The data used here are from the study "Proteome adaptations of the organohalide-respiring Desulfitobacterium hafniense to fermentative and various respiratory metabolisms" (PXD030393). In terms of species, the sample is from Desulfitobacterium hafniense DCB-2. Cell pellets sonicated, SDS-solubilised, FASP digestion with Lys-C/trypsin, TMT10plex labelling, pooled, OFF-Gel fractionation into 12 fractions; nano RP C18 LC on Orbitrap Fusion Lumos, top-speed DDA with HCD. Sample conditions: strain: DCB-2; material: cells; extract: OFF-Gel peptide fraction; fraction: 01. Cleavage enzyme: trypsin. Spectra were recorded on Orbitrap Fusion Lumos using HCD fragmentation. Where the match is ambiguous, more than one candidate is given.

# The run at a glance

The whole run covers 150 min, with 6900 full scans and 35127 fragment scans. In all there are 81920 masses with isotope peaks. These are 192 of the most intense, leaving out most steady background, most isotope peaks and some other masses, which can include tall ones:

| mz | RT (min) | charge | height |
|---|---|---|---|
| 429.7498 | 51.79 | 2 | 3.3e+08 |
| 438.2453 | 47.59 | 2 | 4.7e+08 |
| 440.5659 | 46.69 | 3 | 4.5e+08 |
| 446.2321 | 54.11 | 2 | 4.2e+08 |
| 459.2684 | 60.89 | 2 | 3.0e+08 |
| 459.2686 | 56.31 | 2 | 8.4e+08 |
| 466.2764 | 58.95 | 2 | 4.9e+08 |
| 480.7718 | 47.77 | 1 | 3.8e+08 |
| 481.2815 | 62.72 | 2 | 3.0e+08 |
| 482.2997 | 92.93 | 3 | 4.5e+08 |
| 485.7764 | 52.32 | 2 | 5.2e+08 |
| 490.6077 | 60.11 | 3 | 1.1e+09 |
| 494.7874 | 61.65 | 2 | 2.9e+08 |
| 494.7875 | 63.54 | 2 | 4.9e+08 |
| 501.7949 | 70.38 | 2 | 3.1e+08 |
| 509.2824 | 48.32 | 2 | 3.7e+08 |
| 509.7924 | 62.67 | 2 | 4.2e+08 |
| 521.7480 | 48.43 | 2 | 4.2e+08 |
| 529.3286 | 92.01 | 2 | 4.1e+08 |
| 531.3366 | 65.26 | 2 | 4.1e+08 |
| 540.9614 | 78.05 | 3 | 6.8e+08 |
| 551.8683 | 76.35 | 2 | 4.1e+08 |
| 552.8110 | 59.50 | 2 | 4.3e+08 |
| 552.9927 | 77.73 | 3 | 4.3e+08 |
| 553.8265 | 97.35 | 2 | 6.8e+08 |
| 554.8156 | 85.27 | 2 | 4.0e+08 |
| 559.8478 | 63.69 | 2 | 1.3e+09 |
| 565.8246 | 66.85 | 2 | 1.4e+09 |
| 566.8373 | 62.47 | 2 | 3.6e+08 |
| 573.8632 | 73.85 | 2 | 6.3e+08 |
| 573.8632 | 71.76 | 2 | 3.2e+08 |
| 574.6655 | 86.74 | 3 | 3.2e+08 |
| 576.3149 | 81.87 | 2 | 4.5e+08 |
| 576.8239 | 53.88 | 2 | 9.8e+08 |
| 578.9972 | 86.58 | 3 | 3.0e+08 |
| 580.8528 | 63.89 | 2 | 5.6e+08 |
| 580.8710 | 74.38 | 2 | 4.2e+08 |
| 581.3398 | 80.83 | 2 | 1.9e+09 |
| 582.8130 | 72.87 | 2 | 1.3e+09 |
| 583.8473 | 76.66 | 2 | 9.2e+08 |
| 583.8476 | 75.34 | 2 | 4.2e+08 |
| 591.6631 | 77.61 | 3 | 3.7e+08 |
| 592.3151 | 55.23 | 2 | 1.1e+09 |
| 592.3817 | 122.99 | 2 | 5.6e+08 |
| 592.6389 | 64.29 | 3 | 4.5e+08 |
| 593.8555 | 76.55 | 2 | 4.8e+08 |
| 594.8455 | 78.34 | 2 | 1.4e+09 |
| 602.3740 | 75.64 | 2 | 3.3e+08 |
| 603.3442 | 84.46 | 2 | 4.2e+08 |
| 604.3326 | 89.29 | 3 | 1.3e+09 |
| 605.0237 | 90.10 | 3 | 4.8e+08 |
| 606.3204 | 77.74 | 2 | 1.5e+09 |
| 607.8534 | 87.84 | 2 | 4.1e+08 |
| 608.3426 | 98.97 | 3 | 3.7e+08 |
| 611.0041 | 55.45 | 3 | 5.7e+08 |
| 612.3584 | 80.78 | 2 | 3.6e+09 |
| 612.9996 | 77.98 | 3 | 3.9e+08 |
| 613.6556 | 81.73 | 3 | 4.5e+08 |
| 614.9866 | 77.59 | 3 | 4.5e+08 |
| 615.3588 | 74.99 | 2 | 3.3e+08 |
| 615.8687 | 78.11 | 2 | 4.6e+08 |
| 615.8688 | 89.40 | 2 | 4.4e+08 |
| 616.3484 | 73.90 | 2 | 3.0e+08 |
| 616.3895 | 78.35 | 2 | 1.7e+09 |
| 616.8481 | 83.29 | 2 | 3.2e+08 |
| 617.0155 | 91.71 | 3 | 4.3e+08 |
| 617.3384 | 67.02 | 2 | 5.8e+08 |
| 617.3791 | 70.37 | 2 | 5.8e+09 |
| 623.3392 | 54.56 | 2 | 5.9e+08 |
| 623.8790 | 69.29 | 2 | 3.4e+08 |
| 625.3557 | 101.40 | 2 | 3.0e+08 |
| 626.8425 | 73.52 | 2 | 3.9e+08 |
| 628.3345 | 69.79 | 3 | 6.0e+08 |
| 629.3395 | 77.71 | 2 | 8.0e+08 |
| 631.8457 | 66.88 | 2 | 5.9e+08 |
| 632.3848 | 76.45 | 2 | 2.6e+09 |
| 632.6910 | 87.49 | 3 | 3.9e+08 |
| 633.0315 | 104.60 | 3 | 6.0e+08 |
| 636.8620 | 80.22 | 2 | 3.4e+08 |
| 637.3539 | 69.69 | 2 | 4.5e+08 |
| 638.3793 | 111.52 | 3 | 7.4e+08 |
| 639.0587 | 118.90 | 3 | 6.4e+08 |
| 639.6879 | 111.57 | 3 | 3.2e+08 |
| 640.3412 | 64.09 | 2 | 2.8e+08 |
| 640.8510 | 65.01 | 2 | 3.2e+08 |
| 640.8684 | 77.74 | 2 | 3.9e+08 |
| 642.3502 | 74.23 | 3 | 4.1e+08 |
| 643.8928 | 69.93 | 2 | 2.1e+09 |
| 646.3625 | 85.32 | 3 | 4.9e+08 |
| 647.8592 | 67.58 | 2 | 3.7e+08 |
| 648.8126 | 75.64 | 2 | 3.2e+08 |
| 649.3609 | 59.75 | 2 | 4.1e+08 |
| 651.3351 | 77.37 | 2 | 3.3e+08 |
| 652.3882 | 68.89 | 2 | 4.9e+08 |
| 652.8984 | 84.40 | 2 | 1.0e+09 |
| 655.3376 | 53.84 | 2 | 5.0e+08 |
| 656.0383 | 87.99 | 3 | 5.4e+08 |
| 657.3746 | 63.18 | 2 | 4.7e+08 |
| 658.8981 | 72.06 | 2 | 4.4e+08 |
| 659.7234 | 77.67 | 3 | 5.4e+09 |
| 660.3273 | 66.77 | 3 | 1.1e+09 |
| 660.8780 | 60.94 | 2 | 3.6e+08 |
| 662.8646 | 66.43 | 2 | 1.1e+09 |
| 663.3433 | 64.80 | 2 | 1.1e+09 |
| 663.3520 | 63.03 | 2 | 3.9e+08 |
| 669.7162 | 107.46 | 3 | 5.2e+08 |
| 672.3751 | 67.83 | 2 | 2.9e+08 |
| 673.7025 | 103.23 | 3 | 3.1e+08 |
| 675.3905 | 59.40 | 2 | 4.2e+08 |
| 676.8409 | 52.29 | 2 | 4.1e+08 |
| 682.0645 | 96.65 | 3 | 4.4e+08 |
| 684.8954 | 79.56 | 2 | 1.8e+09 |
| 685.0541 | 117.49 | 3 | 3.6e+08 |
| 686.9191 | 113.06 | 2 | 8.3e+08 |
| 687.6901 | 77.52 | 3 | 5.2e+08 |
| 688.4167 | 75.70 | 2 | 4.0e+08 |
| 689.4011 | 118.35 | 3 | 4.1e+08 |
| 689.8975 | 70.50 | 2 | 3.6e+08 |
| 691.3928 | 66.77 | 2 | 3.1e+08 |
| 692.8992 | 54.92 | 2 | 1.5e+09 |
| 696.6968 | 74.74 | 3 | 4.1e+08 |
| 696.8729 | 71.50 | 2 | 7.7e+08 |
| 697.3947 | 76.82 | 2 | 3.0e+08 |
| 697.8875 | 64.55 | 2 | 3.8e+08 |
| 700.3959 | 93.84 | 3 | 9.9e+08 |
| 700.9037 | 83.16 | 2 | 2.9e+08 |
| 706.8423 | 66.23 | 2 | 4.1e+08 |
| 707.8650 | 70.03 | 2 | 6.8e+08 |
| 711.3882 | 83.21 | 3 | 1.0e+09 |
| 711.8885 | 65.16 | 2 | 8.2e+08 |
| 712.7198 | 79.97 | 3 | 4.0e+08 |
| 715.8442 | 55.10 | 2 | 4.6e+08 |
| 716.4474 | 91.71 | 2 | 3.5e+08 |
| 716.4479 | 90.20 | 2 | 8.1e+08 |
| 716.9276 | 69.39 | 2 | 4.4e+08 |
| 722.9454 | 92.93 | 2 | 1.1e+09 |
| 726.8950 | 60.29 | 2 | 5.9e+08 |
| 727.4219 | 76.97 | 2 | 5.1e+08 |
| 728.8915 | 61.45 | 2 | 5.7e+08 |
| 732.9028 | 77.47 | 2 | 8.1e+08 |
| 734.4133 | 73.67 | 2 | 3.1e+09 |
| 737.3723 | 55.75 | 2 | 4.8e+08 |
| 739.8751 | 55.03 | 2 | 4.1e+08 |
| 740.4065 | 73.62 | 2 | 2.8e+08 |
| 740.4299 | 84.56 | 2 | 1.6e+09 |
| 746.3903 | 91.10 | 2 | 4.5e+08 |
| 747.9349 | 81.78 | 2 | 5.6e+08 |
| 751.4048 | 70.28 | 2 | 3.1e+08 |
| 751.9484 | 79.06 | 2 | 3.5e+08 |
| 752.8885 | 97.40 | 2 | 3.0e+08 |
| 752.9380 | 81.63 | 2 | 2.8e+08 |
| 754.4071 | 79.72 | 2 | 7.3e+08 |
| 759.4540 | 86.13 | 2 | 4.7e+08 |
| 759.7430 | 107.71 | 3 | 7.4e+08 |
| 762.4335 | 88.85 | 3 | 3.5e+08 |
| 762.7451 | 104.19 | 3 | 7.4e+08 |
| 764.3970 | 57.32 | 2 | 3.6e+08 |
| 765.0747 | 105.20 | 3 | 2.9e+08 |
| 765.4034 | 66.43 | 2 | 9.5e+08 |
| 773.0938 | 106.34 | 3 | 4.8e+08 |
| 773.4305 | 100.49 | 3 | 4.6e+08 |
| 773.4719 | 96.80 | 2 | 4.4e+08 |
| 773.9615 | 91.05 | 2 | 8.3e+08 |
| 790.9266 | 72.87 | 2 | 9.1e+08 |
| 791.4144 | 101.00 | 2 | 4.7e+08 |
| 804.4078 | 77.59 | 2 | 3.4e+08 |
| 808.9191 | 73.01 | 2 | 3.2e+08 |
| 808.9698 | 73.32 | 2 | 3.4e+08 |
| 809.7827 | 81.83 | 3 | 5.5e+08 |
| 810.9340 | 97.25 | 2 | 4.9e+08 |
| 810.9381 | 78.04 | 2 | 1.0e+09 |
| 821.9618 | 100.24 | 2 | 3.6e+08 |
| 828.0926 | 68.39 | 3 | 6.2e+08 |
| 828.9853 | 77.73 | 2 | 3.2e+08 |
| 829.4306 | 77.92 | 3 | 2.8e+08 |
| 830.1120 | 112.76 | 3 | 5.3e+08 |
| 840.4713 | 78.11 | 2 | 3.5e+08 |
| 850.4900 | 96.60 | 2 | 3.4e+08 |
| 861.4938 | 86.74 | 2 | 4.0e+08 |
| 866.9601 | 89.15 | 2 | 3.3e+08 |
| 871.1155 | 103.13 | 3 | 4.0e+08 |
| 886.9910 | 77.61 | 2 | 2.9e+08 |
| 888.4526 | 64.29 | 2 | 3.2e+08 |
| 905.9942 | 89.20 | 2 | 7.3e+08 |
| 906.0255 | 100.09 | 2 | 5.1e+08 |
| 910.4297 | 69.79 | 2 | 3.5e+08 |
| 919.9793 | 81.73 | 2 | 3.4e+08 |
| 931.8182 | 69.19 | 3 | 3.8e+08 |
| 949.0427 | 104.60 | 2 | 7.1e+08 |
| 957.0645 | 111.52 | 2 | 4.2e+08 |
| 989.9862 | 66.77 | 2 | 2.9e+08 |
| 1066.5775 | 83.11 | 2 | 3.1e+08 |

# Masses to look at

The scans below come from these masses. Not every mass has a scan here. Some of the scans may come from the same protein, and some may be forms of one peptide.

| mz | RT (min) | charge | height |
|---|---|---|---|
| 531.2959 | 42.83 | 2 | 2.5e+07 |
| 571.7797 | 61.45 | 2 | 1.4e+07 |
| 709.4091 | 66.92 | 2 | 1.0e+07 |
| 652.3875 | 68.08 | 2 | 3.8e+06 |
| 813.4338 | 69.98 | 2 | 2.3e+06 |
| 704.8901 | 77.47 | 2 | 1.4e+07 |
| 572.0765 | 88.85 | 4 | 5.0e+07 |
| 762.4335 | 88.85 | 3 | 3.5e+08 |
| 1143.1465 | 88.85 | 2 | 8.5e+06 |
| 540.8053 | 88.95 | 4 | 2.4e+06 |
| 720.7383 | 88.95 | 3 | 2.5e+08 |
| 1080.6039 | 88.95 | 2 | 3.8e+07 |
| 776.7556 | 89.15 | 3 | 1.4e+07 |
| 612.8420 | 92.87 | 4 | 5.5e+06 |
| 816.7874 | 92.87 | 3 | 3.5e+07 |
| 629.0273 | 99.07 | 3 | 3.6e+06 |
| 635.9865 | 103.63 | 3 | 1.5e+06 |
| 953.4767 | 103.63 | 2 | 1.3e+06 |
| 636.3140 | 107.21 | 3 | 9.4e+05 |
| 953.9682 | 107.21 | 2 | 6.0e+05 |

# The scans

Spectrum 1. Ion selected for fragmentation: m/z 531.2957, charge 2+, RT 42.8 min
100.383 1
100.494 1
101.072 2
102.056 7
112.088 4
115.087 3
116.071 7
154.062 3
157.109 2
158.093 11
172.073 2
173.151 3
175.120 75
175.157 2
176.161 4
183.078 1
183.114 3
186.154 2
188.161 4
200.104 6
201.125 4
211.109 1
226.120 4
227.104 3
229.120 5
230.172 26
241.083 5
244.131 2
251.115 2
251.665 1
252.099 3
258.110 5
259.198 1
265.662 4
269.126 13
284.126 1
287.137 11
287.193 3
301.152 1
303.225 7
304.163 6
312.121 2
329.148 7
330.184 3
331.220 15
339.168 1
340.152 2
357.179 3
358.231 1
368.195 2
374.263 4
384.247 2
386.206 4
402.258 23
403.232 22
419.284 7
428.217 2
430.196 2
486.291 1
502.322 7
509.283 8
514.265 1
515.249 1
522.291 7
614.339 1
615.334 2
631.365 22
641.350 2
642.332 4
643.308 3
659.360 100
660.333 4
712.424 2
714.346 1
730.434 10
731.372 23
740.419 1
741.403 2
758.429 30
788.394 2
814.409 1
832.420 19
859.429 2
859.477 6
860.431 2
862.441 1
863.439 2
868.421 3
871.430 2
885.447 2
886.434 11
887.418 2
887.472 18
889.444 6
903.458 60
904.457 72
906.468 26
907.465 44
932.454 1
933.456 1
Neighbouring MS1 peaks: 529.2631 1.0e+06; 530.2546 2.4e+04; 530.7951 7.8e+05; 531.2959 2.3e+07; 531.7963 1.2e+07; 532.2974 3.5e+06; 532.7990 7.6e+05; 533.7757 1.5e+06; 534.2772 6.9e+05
Interpreted peaks:
175.12,y1
304.16,y2
403.23,y3
660.33,y5
731.37,y6
331.22,b1
402.26,b2
659.36,b4
758.43,b5
887.47,b6
157.11,y1-H2O
158.09,y1-NH3
287.14,y2-NH3
386.21,y3-NH3
514.27,y4-H2O
515.25,y4-NH3
643.31,y5-NH3
714.35,y6-NH3
384.25,b2-H2O
641.35,b4-H2O
642.33,b4-NH3
740.42,b5-H2O
741.40,b5-NH3
303.23,a1
374.26,a2
502.32,a3
631.37,a4
730.43,a5
859.48,a6
522.29,parent-H2O++
200.10,internal AQ
201.13,internal EV-CO
211.11,internal EV-H2O
229.12,internal EV
258.11,internal QE
329.15,internal AQE
339.17,internal QEV-H2O
357.18,internal QEV
428.22,internal AQEV
101.07,imm. Q
102.06,imm. E
112.09,imm. R-NH3
230.17,intact tag
Putative peptide: (tmt)-TAQEVER [0.75]; anything else [0.25]
Protein: Small ribosomal subunit protein bS6 (rpsF, B8G0J4), if the peptide is right

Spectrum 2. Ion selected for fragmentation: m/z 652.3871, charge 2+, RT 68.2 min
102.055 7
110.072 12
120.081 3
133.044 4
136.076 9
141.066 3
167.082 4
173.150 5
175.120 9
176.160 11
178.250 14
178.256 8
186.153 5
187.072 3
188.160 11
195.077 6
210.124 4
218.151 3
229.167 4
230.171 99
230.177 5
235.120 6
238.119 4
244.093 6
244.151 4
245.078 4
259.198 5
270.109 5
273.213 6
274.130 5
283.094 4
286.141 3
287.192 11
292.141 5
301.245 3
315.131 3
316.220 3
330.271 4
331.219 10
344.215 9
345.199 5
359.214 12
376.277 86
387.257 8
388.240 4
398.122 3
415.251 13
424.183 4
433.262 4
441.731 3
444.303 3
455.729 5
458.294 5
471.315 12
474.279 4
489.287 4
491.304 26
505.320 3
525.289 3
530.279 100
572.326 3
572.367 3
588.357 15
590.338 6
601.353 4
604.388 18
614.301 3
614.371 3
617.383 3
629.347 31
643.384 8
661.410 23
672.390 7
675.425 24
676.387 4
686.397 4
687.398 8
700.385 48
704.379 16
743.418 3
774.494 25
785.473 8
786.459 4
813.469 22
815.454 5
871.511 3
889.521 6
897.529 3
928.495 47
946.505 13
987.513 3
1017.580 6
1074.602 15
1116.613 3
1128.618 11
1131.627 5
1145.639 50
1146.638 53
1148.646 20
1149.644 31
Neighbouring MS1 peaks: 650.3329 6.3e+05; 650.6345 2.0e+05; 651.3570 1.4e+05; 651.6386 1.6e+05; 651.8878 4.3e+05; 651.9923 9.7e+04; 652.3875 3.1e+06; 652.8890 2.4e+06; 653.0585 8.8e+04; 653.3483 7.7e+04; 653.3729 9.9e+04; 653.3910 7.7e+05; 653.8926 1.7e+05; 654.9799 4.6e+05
Interpreted peaks:
376.28,y1
491.30,y2
604.39,y3
675.43,y4
774.49,y5
889.52,y6
1017.58,y8
287.19,b1
344.22,b2
415.25,b3
530.28,b4
629.35,b5
700.39,b6
813.47,b7
928.50,b8
474.28,y2-NH3
871.51,y6-H2O
259.20,a1
316.22,a2
387.26,a3
601.35,a5
672.39,a6
785.47,a7
643.38,parent-H2O++
187.07,internal AD
244.09,internal GAD
286.14,internal ADV
230.17,intact tag
Putative peptide: (tmt)-GGADVAIDK(tmt) [0.99]
Protein: Small ribosomal subunit protein bS6 (rpsF, B8G0J4)

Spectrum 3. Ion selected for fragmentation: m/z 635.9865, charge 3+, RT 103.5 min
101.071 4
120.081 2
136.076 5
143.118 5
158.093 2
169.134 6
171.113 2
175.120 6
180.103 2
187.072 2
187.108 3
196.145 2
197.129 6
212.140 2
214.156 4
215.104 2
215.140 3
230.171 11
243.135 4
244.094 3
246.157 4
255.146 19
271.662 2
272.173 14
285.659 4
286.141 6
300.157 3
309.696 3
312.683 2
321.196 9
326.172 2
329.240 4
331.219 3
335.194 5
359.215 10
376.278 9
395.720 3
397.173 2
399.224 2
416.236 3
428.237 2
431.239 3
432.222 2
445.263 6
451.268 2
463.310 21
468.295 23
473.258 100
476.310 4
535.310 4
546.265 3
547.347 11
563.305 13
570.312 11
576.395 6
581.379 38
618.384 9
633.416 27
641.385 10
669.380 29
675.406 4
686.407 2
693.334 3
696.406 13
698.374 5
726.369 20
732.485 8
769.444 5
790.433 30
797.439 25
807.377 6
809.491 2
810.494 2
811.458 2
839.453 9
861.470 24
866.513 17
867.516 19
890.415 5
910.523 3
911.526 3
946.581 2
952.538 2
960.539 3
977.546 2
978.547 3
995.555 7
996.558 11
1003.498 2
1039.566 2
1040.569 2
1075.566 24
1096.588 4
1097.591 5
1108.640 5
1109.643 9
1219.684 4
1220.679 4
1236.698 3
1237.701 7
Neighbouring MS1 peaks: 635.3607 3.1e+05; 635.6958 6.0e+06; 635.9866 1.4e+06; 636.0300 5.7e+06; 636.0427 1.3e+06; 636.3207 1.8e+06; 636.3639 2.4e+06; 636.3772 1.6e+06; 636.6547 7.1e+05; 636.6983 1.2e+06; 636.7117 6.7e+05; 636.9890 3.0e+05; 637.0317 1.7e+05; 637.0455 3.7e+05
Interpreted peaks:
175.12,y1
246.16,y2
432.22,y4
546.27,y5
693.33,y6
807.38,y7
359.22,b1
416.24,b2
563.31,b3
726.37,b4
839.45,b5
952.54,b6
158.09,y1-NH3
890.42,y8-CH4SO
1003.50,y9-CH4SO
331.22,a1
535.31,a3
698.37,a4
811.46,a5
120.08,imm. F
136.08,imm. Y
230.17,intact tag
Putative peptide: (tmt)-EGFYILM(ox)NFNGEAR [0.90]
Protein: Small ribosomal subunit protein bS6 (rpsF, B8G0J4)
Likely also present: (tmt)-ENPVQLEGIDLPVPR (3+), giving y2 272.17, y4 468.30, b2 473.26, b3 570.31, y5 581.38, b4 669.38, y6 696.41, b5 797.44, y7 809.49, y8 866.51, b6 910.52, y9 995.56, b7 1039.57, b8 1096.59, y10 1108.64, y11 1236.70

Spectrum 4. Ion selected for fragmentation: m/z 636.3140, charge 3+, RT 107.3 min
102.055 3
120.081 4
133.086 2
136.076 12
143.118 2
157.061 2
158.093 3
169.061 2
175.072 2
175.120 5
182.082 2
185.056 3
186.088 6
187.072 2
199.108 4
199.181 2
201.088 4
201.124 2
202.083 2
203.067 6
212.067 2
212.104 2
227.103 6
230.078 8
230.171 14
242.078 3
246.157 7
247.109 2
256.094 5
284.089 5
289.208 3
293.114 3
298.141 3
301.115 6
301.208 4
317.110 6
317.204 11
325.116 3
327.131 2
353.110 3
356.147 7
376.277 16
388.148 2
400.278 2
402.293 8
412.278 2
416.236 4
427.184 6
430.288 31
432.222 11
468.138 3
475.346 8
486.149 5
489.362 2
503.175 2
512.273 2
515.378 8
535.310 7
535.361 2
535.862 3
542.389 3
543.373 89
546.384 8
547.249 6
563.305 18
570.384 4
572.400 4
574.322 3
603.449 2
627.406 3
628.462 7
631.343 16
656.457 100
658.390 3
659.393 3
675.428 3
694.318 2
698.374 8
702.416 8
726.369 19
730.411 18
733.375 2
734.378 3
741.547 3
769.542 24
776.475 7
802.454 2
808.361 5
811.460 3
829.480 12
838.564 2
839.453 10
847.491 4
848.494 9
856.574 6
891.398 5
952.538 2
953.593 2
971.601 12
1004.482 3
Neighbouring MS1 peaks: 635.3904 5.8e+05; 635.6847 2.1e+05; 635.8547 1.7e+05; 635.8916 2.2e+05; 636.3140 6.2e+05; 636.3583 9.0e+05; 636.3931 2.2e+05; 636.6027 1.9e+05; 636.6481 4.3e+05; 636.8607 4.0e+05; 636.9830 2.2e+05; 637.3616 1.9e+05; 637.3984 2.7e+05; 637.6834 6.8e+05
Relative to scan 3, this peptide measures about 0.98 Da heavier. The peaks in common include scan 3's b2, b3, b4, b5, b6, y1, y2 and y4. Shifted by that mass: scan 3's y5 to 547.25, y6 to 694.32, y7 to 808.36.
Interpreted peaks:
175.12,y1
246.16,y2
432.22,y4
547.25,y5
694.32,y6
808.36,y7
416.24,b2
563.31,b3
726.37,b4
839.45,b5
952.54,b6
158.09,y1-NH3
891.40,y8-CH4SO
1004.48,y9-CH4SO
535.31,a3
698.37,a4
811.46,a5
102.06,imm. E
120.08,imm. F
136.08,imm. Y
230.17,intact tag
Putative peptide: (tmt)-EGFYILM(ox)NFN(deam)GEAR [0.99]
Protein: Small ribosomal subunit protein bS6 (rpsF, B8G0J4)

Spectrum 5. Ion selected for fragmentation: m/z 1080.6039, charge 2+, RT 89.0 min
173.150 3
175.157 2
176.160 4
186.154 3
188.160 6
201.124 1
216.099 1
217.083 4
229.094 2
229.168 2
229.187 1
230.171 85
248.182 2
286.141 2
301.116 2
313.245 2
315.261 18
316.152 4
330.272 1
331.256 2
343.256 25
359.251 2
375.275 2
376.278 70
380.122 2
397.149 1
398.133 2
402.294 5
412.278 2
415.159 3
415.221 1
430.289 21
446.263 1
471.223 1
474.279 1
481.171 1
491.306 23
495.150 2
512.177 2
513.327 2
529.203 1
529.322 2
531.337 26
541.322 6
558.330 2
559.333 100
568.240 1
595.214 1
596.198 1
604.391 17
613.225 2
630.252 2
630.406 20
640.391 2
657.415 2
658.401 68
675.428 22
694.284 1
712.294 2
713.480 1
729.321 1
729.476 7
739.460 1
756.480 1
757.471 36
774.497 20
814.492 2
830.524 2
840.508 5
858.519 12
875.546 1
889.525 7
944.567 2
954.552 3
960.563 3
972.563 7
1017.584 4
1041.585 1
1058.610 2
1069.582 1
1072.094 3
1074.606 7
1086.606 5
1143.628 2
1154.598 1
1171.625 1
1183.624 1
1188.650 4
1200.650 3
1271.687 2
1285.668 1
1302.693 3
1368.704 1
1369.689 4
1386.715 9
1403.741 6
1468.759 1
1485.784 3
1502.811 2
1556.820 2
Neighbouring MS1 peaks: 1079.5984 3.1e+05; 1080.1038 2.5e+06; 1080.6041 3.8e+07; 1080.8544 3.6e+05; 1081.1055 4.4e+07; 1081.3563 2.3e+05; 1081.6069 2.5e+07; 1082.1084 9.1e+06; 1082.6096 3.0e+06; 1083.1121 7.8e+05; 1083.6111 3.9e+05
Relative to scan 2, the neutral mass is about 856.43 Da heavier. Shared peaks include scan 2's y1, y2, y3, y4, y5, y6 and y8. Moved by the same mass: scan 2's b1 to 1143.63 (b9 here), b2 to 1200.65 (b10 here), b3 to 1271.69 (b11 here), b4 to 1386.72 (b12 here), b5 to 1485.78 (b13 here).
Interpreted peaks:
376.28,y1
491.31,y2
604.39,y3
675.43,y4
774.50,y5
889.53,y6
960.56,y7
1017.58,y8
1074.61,y9
1188.65,y10
1302.69,y11
1403.74,y12
1502.81,y13
343.26,b1
430.29,b2
559.33,b3
658.40,b4
757.47,b5
858.52,b6
972.56,b7
1086.61,b8
1143.63,b9
1200.65,b10
1271.69,b11
1386.72,b12
1485.78,b13
1556.82,b14
359.25,y1-NH3
474.28,y2-NH3
657.42,y4-H2O
756.48,y5-H2O
1171.63,y10-NH3
1285.67,y11-NH3
412.28,b2-H2O
541.32,b3-H2O
640.39,b4-H2O
739.46,b5-H2O
840.51,b6-H2O
954.55,b7-H2O
1069.58,b8-NH3
1183.62,b10-NH3
1368.70,b12-H2O
1369.69,b12-NH3
1468.76,b13-NH3
315.26,a1
402.29,a2
531.34,a3
630.41,a4
729.48,a5
830.52,a6
944.57,a7
1058.61,a8
1072.09,parent-NH3++
201.12,internal VT
216.10,internal TN
217.08,internal SE
229.09,internal NN
286.14,internal ADV
301.12,internal GGAD
316.15,internal SEV
415.22,internal SEVV
230.17,intact tag
Putative peptide: (tmt)-LSEVVTNNGGADVAIDK(tmt) [0.99]
Protein: Small ribosomal subunit protein bS6 (rpsF, B8G0J4)

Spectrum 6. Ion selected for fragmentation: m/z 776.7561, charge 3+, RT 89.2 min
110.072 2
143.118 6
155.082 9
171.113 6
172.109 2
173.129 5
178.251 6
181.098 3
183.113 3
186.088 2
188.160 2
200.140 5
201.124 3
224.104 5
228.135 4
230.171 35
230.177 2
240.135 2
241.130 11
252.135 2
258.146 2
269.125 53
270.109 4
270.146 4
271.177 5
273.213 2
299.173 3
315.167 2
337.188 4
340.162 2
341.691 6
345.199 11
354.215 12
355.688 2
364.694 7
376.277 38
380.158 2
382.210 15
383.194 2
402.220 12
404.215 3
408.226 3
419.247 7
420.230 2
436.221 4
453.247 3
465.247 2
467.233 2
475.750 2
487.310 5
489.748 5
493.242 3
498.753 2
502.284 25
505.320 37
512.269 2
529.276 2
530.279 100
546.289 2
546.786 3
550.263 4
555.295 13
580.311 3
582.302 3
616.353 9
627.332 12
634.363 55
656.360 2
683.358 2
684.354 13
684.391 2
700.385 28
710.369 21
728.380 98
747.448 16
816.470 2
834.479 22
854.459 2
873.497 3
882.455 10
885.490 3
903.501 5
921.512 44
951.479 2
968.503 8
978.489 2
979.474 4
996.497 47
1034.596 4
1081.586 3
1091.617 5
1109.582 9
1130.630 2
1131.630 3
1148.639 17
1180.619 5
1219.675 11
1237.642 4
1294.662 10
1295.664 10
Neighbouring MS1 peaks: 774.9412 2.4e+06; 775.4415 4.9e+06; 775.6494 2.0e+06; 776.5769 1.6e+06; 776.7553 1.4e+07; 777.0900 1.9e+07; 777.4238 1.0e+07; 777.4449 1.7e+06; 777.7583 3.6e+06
Interpreted peaks:
376.28,y1
505.32,y2
634.36,y3
747.45,y4
834.48,y5
921.51,y6
1034.60,y7
1091.62,y8
1148.64,y9
1219.68,y10
345.20,b1
402.22,b2
530.28,b3
627.33,b4
728.38,b5
882.46,b7
996.50,b8
1109.58,b9
1180.62,b10
1237.64,b11
1294.66,b12
487.31,y2-H2O
616.35,y3-H2O
816.47,y5-H2O
903.50,y6-H2O
1130.63,y9-H2O
512.27,b3-H2O
710.37,b5-H2O
978.49,b8-H2O
979.47,b8-NH3
502.28,a3
700.39,a5
854.46,a7
968.50,a8
1081.59,a9
143.12,internal GI-CO
155.08,internal PG
171.11,internal GI
173.13,internal IS-CO
183.11,internal IS-H2O
186.09,internal GQ
200.14,internal NI-CO
201.12,internal IS
228.14,internal NI
240.14,internal GIS-H2O
258.15,internal GIS
269.13,internal PGN
299.17,internal NIA
315.17,internal GGIS
382.21,internal PGNI
453.25,internal PGNIA
580.31,internal PTPGNI
230.17,intact tag
1131.63,y9-H2O isotope
1295.66,b12 isotope
Putative peptide: (tmt)-DGQPTPGNIAGGISSIEEK(tmt) [0.99]
Protein: Altronate dehydratase (Dhaf_3275, B8G2E3)

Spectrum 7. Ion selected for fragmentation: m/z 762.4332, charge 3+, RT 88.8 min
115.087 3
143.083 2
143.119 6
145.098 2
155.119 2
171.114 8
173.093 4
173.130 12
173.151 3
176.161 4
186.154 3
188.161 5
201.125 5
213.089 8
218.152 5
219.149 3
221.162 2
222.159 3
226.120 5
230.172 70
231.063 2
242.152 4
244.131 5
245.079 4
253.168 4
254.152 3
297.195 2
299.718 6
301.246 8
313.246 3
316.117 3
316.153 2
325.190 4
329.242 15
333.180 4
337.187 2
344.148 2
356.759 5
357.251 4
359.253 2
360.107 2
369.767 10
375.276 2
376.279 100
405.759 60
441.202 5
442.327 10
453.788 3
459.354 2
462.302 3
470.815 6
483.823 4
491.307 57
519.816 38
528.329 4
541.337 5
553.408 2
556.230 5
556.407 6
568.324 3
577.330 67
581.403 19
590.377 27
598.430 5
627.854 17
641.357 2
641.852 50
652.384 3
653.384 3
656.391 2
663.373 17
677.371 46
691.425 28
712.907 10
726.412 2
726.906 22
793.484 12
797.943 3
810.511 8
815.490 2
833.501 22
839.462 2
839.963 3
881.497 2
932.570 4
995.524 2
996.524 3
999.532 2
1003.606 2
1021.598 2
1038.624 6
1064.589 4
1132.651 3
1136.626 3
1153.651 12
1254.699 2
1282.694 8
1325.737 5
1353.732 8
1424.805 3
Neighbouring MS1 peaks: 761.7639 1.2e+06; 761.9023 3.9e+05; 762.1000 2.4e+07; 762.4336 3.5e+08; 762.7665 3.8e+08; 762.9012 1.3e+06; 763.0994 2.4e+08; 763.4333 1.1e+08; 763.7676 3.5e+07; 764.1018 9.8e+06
Interpreted peaks:
376.28,y1
491.31,y2
590.38,y3
691.43,y4
833.50,y6
932.57,y7
1003.61,y8
1132.65,y9
329.24,b1
442.33,b2
598.43,b3
299.72,b3++
810.51,b5
405.76,b5++
462.30,b6++
1038.62,b7
519.82,b7++
1153.65,b8
577.33,b8++
1282.69,b9
641.85,b9++
1353.73,b10
677.37,b10++
726.91,b11++
797.94,b13++
359.25,y1-NH3
815.49,y6-H2O
581.40,b3-NH3
793.48,b5-NH3
453.79,b6-NH3++
1021.60,b7-NH3
1136.63,b8-NH3
568.32,b8-H2O++
839.46,b14-H2O++
301.25,a1
1254.70,a9
1325.74,a10
115.09,internal AA-CO
143.08,internal AA
143.12,internal AV-CO
145.10,internal AT-CO
171.11,internal AV
173.09,internal AT
173.13,internal TV-CO
201.13,internal TV
213.09,internal PD
226.12,internal AAT-H2O
231.06,internal DD
242.15,internal AVA
244.13,internal AAT
245.08,internal DE
316.12,internal DEA
316.15,internal TVD
344.15,internal DLD
360.11,internal DDE
441.20,internal PDLD
556.23,internal PDLDD
230.17,intact tag
839.96,b14-H2O++ isotope
Putative peptide: (tmt)-VIRPDLDDEAVAATVDK(tmt) [0.99]
Protein: Small ribosomal subunit protein bS6 (rpsF, B8G0J4)

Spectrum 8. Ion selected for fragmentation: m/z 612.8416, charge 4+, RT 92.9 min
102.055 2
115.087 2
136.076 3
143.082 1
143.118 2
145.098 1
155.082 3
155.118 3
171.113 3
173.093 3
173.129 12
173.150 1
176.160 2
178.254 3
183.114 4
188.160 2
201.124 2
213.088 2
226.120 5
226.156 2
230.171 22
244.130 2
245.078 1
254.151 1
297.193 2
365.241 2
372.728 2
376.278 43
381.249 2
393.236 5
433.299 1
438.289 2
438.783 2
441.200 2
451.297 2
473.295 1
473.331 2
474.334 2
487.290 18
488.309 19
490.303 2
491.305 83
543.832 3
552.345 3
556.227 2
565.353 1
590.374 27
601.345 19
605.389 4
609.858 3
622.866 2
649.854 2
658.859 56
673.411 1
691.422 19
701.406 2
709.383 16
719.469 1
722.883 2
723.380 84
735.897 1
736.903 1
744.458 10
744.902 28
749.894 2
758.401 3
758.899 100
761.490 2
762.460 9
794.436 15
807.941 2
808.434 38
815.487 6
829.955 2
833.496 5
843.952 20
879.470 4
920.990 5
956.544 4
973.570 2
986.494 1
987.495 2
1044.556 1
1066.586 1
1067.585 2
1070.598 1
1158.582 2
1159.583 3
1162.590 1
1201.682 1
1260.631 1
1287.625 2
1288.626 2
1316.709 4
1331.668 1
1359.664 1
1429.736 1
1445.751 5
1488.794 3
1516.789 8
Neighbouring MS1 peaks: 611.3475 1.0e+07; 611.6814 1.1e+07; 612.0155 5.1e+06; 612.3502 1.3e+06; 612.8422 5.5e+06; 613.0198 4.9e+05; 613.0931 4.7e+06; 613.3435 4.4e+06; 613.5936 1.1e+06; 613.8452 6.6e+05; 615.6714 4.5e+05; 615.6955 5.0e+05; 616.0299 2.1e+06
Relative to scan 7, the neutral mass is about 163.06 Da heavier. Recurring here: scan 7's y1, y2, y3, y4 and y6. Moved by the same mass, divided by the ion's charge: that scan's b2 to 605.39 (b3 here), b3 to 761.49 (b4 here), b3++ to 381.25 (b4++ here), b5 to 973.57 (b6 here), b5++ to 487.29 (b6++ here).
Interpreted peaks:
376.28,y1
491.31,y2
590.37,y3
691.42,y4
762.46,y5
833.50,y6
393.24,b1
605.39,b3
761.49,b4
381.25,b4++
973.57,b6
487.29,b6++
543.83,b7++
1201.68,b8
601.35,b8++
1316.71,b9
658.86,b9++
1445.75,b10
723.38,b10++
1516.79,b11
758.90,b11++
808.43,b12++
843.95,b13++
879.47,b14++
473.30,y2-H2O
673.41,y4-H2O
815.49,y6-H2O
744.46,b4-NH3
956.54,b6-NH3
649.85,b9-H2O++
749.89,b11-H2O++
920.99,b15-H2O++
365.24,a1
1488.79,a11
115.09,internal AA-CO
143.08,internal AA
143.12,internal AV-CO
145.10,internal AT-CO
155.08,internal AT-H2O
171.11,internal AV
173.09,internal AT
173.13,internal TV-CO
183.11,internal TV-H2O
201.12,internal TV
213.09,internal PD
226.12,internal AAT-H2O
244.13,internal AAT
245.08,internal DE
441.20,internal PDLD
556.23,internal PDLDD
102.06,imm. E
136.08,imm. Y
230.17,intact tag
Putative peptide: (tmt)-YVIRPDLDDEAVAATVDK(tmt) [0.99]
Protein: Small ribosomal subunit protein bS6 (rpsF, B8G0J4)

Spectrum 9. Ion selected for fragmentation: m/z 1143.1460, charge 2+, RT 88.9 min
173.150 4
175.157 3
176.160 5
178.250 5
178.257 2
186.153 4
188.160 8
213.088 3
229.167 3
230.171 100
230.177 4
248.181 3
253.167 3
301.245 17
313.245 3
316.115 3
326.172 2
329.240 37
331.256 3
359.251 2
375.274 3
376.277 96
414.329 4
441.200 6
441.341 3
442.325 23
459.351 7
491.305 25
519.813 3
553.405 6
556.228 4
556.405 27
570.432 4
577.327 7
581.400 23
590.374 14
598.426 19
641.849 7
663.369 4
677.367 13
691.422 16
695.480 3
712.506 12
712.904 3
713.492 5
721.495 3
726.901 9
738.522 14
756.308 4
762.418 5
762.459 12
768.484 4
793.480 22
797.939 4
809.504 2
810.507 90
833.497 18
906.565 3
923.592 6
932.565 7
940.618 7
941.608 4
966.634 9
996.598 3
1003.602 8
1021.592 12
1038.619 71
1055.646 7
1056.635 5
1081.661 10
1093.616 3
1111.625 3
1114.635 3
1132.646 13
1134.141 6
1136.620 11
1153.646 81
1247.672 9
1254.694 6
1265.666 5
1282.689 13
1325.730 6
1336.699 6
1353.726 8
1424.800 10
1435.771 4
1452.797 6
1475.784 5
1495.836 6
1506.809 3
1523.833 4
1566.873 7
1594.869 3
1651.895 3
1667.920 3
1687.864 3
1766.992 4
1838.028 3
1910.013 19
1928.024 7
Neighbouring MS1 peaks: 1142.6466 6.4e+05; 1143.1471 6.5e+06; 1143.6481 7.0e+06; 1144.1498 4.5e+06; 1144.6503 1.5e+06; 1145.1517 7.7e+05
The same neutral mass as scan 7, in a different charge state and at about the same time. Shared peaks include that scan's y1, y2, y3, y4, y6, y7, y8 and y9.
Interpreted peaks:
376.28,y1
491.31,y2
590.37,y3
691.42,y4
762.46,y5
833.50,y6
932.57,y7
1003.60,y8
1132.65,y9
1247.67,y10
1475.78,y12
1687.86,y14
329.24,b1
442.33,b2
598.43,b3
695.48,b4
810.51,b5
923.59,b6
1038.62,b7
1153.65,b8
577.33,b8++
1282.69,b9
641.85,b9++
1353.73,b10
677.37,b10++
1452.80,b11
726.90,b11++
1523.83,b12
762.42,b12++
1594.87,b13
797.94,b13++
1910.01,b16
359.25,y1-NH3
1114.64,y9-H2O
581.40,b3-NH3
793.48,b5-NH3
906.57,b6-NH3
1021.59,b7-NH3
1136.62,b8-NH3
1265.67,b9-NH3
1336.70,b10-NH3
1435.77,b11-NH3
1506.81,b12-NH3
301.25,a1
414.33,a2
570.43,a3
1254.69,a9
1325.73,a10
1424.80,a11
1495.84,a12
1566.87,a13
1134.14,parent-H2O++
213.09,internal PD
316.12,internal DEA
326.17,internal PDL
441.20,internal PDLD
556.23,internal PDLDD
230.17,intact tag
Putative peptide: (tmt)-VIRPDLDDEAVAATVDK(tmt) [0.99]
Protein: Small ribosomal subunit protein bS6 (rpsF, B8G0J4)

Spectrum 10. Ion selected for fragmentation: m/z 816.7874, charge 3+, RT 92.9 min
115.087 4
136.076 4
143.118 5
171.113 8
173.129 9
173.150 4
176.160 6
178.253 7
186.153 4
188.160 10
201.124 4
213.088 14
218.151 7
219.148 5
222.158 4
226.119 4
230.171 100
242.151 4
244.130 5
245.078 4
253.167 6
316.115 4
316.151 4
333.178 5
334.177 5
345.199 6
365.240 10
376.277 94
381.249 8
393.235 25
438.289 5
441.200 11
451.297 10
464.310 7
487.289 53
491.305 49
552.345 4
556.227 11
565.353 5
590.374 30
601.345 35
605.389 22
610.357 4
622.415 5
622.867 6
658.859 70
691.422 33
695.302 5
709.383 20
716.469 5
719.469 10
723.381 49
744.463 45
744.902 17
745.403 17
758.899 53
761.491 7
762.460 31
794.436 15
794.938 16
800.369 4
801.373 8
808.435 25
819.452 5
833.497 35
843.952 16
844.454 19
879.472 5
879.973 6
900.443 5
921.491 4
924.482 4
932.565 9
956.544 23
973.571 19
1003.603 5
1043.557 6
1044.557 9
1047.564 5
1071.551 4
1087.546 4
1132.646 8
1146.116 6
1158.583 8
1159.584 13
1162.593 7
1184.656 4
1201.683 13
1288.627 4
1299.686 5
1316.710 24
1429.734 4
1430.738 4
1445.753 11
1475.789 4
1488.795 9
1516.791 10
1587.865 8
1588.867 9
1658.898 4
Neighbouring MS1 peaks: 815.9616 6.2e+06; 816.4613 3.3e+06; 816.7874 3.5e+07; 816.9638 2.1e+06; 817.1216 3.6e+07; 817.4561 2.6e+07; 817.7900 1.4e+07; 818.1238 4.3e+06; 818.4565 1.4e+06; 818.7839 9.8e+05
Same neutral mass as scan 8, at another charge and at about the same time. Shared peaks include scan 8's b13++, b14++, y1, y2, y3, y4, y5 and y6.
Interpreted peaks:
376.28,y1
491.31,y2
590.37,y3
691.42,y4
762.46,y5
833.50,y6
932.57,y7
1003.60,y8
1132.65,y9
1475.79,y12
393.24,b1
605.39,b3
761.49,b4
381.25,b4++
973.57,b6
487.29,b6++
1201.68,b8
601.35,b8++
1316.71,b9
658.86,b9++
1445.75,b10
723.38,b10++
1516.79,b11
758.90,b11++
808.44,b12++
843.95,b13++
879.47,b14++
744.46,b4-NH3
956.54,b6-NH3
1184.66,b8-NH3
1299.69,b9-NH3
365.24,a1
464.31,a2
1488.80,a11
143.12,internal AV-CO
171.11,internal AV
173.13,internal TV-CO
201.12,internal TV
213.09,internal PD
226.12,internal AAT-H2O
242.15,internal AVA
244.13,internal AAT
245.08,internal DE
316.12,internal DEA
316.15,internal TVD
441.20,internal PDLD
556.23,internal PDLDD
136.08,imm. Y
230.17,intact tag
844.45,b13++ isotope
879.97,b14++ isotope
Putative peptide: (tmt)-YVIRPDLDDEAVAATVDK(tmt) [0.99]
Protein: Small ribosomal subunit protein bS6 (rpsF, B8G0J4)

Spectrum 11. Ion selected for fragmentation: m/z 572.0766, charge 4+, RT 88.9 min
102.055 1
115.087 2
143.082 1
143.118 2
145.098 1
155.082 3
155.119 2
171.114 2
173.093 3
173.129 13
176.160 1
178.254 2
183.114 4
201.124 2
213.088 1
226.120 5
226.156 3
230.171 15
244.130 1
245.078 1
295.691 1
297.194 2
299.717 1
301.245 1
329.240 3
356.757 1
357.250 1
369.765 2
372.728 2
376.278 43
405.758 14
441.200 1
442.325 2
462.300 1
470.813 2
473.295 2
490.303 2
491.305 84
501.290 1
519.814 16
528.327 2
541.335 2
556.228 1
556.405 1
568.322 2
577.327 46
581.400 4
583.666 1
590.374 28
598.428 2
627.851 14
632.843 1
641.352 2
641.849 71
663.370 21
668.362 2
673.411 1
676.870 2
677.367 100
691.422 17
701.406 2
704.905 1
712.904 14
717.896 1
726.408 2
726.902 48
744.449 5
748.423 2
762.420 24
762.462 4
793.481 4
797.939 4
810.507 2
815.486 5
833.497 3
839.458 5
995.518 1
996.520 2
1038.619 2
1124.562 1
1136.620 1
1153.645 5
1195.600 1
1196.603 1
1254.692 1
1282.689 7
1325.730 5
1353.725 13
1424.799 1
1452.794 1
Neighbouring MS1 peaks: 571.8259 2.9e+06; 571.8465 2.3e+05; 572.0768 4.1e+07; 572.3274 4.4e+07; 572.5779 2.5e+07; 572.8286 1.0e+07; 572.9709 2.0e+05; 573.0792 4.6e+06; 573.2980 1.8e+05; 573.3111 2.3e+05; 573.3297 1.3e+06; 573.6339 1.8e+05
The same neutral mass as scan 9, in a different charge state and at about the same time. The peaks in common include that scan's b12++, b13++, y1, y2, y3, y4, y5 and y6.
Interpreted peaks:
376.28,y1
491.31,y2
590.37,y3
295.69,y3++
691.42,y4
762.46,y5
833.50,y6
329.24,b1
442.33,b2
598.43,b3
299.72,b3++
810.51,b5
405.76,b5++
462.30,b6++
1038.62,b7
519.81,b7++
1153.65,b8
577.33,b8++
1282.69,b9
641.85,b9++
1353.73,b10
677.37,b10++
1452.79,b11
726.90,b11++
762.42,b12++
797.94,b13++
473.30,y2-H2O
673.41,y4-H2O
744.45,y5-H2O
372.73,y5-H2O++
815.49,y6-H2O
581.40,b3-NH3
793.48,b5-NH3
1136.62,b8-NH3
568.32,b8-H2O++
632.84,b9-H2O++
668.36,b10-H2O++
717.90,b11-H2O++
839.46,b14-H2O++
301.25,a1
1254.69,a9
1325.73,a10
1424.80,a11
115.09,internal AA-CO
143.08,internal AA
143.12,internal AV-CO
145.10,internal AT-CO
155.08,internal AT-H2O
171.11,internal AV
173.09,internal AT
173.13,internal TV-CO
183.11,internal TV-H2O
201.12,internal TV
213.09,internal PD
226.12,internal AAT-H2O
244.13,internal AAT
245.08,internal DE
441.20,internal PDLD
556.23,internal PDLDD
102.06,imm. E
230.17,intact tag
Putative peptide: (tmt)-VIRPDLDDEAVAATVDK(tmt) [0.99]
Protein: Small ribosomal subunit protein bS6 (rpsF, B8G0J4)

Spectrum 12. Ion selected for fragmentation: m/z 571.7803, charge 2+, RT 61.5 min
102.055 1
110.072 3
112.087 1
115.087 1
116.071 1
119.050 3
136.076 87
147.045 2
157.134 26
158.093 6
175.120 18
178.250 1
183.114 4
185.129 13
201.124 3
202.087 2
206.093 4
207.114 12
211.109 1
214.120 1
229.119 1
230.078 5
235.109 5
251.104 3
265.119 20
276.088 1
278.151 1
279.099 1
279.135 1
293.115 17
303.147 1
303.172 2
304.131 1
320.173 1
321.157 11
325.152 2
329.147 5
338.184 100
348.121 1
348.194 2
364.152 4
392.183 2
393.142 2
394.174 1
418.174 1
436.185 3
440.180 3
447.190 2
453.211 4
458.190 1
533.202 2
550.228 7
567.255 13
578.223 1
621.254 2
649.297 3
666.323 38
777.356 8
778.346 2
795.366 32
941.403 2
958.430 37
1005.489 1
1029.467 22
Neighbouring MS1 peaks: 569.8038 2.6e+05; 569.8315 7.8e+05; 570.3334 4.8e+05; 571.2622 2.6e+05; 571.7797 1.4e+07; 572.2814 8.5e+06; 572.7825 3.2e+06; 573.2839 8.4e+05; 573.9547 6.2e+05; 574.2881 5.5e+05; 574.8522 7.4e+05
Interpreted peaks:
175.12,y1
338.18,y2
453.21,y3
567.26,y4
666.32,y5
795.37,y6
958.43,y7
1029.47,y8
185.13,b2
348.19,b3
158.09,y1-NH3
320.17,y2-H2O
321.16,y2-NH3
436.19,y3-NH3
550.23,y4-NH3
649.30,y5-NH3
325.15,y5-NH3++
777.36,y6-H2O
778.35,y6-NH3
941.40,y7-NH3
157.13,a2
201.12,internal EV-CO
207.11,internal AY-CO
211.11,internal EV-H2O
214.12,internal VN
229.12,internal EV
230.08,internal ND
235.11,internal AY
251.10,internal DY-CO
265.12,internal YE-CO
279.10,internal DY
293.12,internal YE
329.15,internal VND
364.15,internal AYE
392.18,internal YEV
393.14,internal NDY
458.19,internal EVND
102.06,imm. E
112.09,imm. R-NH3
136.08,imm. Y
Putative peptide: LAYEVNDYR [0.99]
Protein: Small ribosomal subunit protein bS6 (rpsF, B8G0J4)

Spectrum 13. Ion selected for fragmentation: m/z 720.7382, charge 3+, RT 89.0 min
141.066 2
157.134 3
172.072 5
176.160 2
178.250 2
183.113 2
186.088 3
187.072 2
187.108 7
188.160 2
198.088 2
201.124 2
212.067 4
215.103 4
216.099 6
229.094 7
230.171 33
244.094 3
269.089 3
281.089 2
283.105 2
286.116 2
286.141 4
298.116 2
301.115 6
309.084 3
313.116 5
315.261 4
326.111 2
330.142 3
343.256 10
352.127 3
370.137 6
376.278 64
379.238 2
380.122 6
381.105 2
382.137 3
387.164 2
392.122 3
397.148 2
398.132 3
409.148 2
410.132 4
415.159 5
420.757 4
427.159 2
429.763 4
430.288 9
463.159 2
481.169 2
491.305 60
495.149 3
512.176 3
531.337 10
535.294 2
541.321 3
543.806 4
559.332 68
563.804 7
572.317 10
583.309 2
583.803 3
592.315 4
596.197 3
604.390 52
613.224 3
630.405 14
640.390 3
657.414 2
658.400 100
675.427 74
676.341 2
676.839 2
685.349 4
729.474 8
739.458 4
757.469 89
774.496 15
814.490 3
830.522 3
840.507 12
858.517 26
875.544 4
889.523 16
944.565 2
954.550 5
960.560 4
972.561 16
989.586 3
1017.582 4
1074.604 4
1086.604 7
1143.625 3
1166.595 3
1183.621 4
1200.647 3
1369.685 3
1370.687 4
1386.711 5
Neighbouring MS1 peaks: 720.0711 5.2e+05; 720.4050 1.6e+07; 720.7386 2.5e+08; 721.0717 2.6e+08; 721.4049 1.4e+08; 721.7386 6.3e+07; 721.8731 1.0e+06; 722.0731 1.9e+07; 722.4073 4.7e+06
The same neutral mass as scan 5, in a different charge state and at about the same time. Recurring here: that scan's y2, y3, y4, y5, y6, y7, y8 and y9.
Interpreted peaks:
376.28,y1
491.31,y2
604.39,y3
675.43,y4
774.50,y5
889.52,y6
960.56,y7
1017.58,y8
1074.60,y9
343.26,b1
430.29,b2
559.33,b3
658.40,b4
757.47,b5
858.52,b6
972.56,b7
1086.60,b8
1143.63,b9
1200.65,b10
1386.71,b12
657.41,y4-H2O
379.24,y5-NH3++
541.32,b3-H2O
640.39,b4-H2O
739.46,b5-H2O
840.51,b6-H2O
954.55,b7-H2O
1183.62,b10-NH3
1369.69,b12-NH3
315.26,a1
531.34,a3
630.41,a4
729.47,a5
830.52,a6
944.57,a7
172.07,internal NG
183.11,internal VT-H2O
186.09,internal GGA
187.07,internal AD
187.11,internal DV-CO
198.09,internal TN-H2O
201.12,internal VT
215.10,internal DV
216.10,internal TN
229.09,internal NN
244.09,internal GAD
286.12,internal NNG
286.14,internal ADV
301.12,internal GGAD
330.14,internal TNN
387.16,internal TNNG
230.17,intact tag
1370.69,b12-NH3 isotope
Putative peptide: (tmt)-LSEVVTNNGGADVAIDK(tmt) [0.99]
Protein: Small ribosomal subunit protein bS6 (rpsF, B8G0J4)

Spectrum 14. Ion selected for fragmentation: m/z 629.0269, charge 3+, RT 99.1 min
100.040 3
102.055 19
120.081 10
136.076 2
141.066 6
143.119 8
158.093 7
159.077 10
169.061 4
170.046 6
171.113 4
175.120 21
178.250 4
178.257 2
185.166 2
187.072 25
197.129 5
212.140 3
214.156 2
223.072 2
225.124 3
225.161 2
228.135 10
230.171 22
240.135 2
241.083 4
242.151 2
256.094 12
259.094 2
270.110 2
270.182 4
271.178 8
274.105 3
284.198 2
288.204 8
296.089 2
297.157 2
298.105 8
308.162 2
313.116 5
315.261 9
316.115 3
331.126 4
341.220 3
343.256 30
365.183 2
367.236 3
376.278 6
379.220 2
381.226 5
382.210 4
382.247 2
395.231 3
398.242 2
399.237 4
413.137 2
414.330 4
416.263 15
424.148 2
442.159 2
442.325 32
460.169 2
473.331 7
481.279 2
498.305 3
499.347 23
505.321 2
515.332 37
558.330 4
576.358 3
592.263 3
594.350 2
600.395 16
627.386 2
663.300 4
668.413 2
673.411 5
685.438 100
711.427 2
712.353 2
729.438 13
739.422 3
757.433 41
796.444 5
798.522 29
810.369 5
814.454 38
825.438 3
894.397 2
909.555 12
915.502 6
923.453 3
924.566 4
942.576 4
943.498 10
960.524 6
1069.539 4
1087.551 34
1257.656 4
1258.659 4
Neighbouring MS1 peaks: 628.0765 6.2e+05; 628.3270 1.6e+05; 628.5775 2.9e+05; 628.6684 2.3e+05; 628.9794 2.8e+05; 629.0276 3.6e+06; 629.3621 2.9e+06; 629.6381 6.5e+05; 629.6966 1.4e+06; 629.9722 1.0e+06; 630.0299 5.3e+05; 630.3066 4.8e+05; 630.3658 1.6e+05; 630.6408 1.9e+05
Interpreted peaks: none
Putative peptide: unknown

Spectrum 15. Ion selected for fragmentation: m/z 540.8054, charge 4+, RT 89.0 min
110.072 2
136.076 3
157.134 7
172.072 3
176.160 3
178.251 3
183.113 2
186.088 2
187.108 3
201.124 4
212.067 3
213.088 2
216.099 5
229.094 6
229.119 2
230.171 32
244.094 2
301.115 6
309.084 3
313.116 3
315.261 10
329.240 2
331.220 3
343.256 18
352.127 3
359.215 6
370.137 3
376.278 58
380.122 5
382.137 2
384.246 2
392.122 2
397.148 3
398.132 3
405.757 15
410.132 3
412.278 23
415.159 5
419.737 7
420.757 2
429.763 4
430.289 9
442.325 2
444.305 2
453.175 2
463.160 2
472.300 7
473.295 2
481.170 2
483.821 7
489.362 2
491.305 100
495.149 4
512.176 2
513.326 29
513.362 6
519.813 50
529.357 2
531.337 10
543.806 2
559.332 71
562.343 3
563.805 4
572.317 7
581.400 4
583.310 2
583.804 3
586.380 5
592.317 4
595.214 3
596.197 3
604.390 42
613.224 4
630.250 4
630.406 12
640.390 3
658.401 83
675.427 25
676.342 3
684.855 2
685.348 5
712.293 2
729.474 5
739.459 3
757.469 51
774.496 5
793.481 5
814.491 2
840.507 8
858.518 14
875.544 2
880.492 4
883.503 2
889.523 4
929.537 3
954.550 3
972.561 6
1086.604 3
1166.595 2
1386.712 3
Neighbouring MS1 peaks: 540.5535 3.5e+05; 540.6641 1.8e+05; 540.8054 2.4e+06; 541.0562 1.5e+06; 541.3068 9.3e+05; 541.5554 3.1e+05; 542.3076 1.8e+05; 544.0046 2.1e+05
The same neutral mass as scan 13, at another charge and at about the same time. Shared peaks include scan 13's b8, b12, y1, y2, y3, y4, y5 and y6.
Interpreted peaks:
376.28,y1
491.31,y2
604.39,y3
675.43,y4
774.50,y5
889.52,y6
343.26,b1
430.29,b2
559.33,b3
658.40,b4
757.47,b5
858.52,b6
972.56,b7
1086.60,b8
1386.71,b12
473.30,y2-H2O
586.38,y3-H2O
412.28,b2-H2O
640.39,b4-H2O
739.46,b5-H2O
840.51,b6-H2O
954.55,b7-H2O
315.26,a1
531.34,a3
630.41,a4
729.47,a5
172.07,internal NG
183.11,internal VT-H2O
186.09,internal GGA
201.12,internal VT
216.10,internal TN
229.09,internal NN
229.12,internal EV
244.09,internal GAD
301.12,internal GGAD
230.17,intact tag
Putative peptide: (tmt)-LSEVVTNNGGADVAIDK(tmt) [0.99]
Protein: Small ribosomal subunit protein bS6 (rpsF, B8G0J4)

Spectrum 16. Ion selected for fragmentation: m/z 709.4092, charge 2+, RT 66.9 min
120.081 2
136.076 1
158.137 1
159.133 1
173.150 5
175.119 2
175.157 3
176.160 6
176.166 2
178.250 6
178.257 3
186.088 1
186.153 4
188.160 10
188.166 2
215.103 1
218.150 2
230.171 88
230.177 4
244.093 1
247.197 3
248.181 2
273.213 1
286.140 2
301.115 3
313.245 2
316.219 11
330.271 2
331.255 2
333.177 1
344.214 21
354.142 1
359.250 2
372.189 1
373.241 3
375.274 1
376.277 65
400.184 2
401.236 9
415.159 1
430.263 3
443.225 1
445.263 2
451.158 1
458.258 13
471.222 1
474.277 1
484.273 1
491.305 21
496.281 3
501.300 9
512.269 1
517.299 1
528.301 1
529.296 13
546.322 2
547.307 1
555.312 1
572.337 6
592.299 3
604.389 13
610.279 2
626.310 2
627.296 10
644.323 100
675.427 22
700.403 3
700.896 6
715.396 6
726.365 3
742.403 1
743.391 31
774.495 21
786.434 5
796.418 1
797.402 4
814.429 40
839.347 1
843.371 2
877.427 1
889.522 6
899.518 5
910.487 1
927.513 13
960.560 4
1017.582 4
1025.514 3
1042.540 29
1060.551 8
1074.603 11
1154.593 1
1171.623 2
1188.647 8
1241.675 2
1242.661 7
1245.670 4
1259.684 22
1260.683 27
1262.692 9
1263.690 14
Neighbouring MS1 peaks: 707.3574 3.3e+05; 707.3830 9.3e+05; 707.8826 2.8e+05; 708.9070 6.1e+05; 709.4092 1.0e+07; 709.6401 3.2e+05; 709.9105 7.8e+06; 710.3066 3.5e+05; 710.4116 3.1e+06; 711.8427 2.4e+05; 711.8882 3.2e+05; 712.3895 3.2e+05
Compared with scan 2, the neutral mass is about 114.04 Da heavier. Shared peaks include scan 2's y1, y2, y3, y4, y5, y6 and y8. Shifted by that mass: that scan's b1 to 401.24 (b2 here), b2 to 458.26 (b3 here), b3 to 529.30 (b4 here), b4 to 644.32 (b5 here), b5 to 743.39 (b6 here).
Interpreted peaks:
376.28,y1
491.31,y2
604.39,y3
675.43,y4
774.50,y5
889.52,y6
445.26,y6++
960.56,y7
1017.58,y8
1074.60,y9
344.21,b1
401.24,b2
458.26,b3
529.30,b4
644.32,b5
743.39,b6
814.43,b7
927.51,b8
1042.54,b9
359.25,y1-NH3
474.28,y2-NH3
512.27,b4-NH3
626.31,b5-H2O
627.30,b5-NH3
726.37,b6-NH3
796.42,b7-H2O
797.40,b7-NH3
910.49,b8-NH3
1025.51,b9-NH3
316.22,a1
373.24,a2
430.26,a3
501.30,a4
715.40,a6
786.43,a7
899.52,a8
700.40,parent-H2O++
700.90,parent-NH3++
186.09,internal GGA
215.10,internal DV
244.09,internal GAD
286.14,internal ADV
301.12,internal GGAD
230.17,intact tag
Putative peptide: (tmt)-NGGADVAIDK(tmt) [0.99]
Protein: Small ribosomal subunit protein bS6 (rpsF, B8G0J4)

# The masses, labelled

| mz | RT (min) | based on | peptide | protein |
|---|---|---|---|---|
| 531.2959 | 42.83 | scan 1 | (tmt)-TAQEVER (uncertain) | rpsF, if the peptide is right |
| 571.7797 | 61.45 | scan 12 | LAYEVNDYR | rpsF |
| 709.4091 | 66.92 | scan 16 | (tmt)-NGGADVAIDK(tmt) | rpsF |
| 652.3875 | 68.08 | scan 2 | (tmt)-GGADVAIDK(tmt) | rpsF |
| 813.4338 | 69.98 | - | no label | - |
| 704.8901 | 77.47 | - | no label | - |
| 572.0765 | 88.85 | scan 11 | (tmt)-VIRPDLDDEAVAATVDK(tmt) | rpsF |
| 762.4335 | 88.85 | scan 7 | (tmt)-VIRPDLDDEAVAATVDK(tmt) | rpsF |
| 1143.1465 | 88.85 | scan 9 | (tmt)-VIRPDLDDEAVAATVDK(tmt) | rpsF |
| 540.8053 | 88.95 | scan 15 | (tmt)-LSEVVTNNGGADVAIDK(tmt) | rpsF |
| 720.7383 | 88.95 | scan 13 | (tmt)-LSEVVTNNGGADVAIDK(tmt) | rpsF |
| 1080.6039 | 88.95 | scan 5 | (tmt)-LSEVVTNNGGADVAIDK(tmt) | rpsF |
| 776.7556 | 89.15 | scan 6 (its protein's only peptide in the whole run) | (tmt)-DGQPTPGNIAGGISSIEEK(tmt) | Altronate dehydratase (B8G2E3) (rests on one peptide) |
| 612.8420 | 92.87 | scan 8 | (tmt)-YVIRPDLDDEAVAATVDK(tmt) | rpsF |
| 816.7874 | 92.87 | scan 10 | (tmt)-YVIRPDLDDEAVAATVDK(tmt) | rpsF |
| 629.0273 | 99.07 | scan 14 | no label | - |
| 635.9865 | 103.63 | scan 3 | (tmt)-EGFYILM(ox)NFNGEAR | rpsF |
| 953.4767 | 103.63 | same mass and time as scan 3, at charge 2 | (tmt)-EGFYILM(ox)NFNGEAR | rpsF |
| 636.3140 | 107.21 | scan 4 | (tmt)-EGFYILM(ox)NFN(deam)GEAR | rpsF |
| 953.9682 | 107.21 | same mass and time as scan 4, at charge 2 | (tmt)-EGFYILM(ox)NFN(deam)GEAR | rpsF |

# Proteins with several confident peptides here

- Scans 2, 3, 4, 5, 7, 8, 9, 10, 11, 12, 13, 15 and 16: 7 peptides of Small ribosomal subunit protein bS6 (rpsF, B8G0J4). These scans cover residues 8-42 and 48-70 of its 95 residues. Scan 1 may belong here too.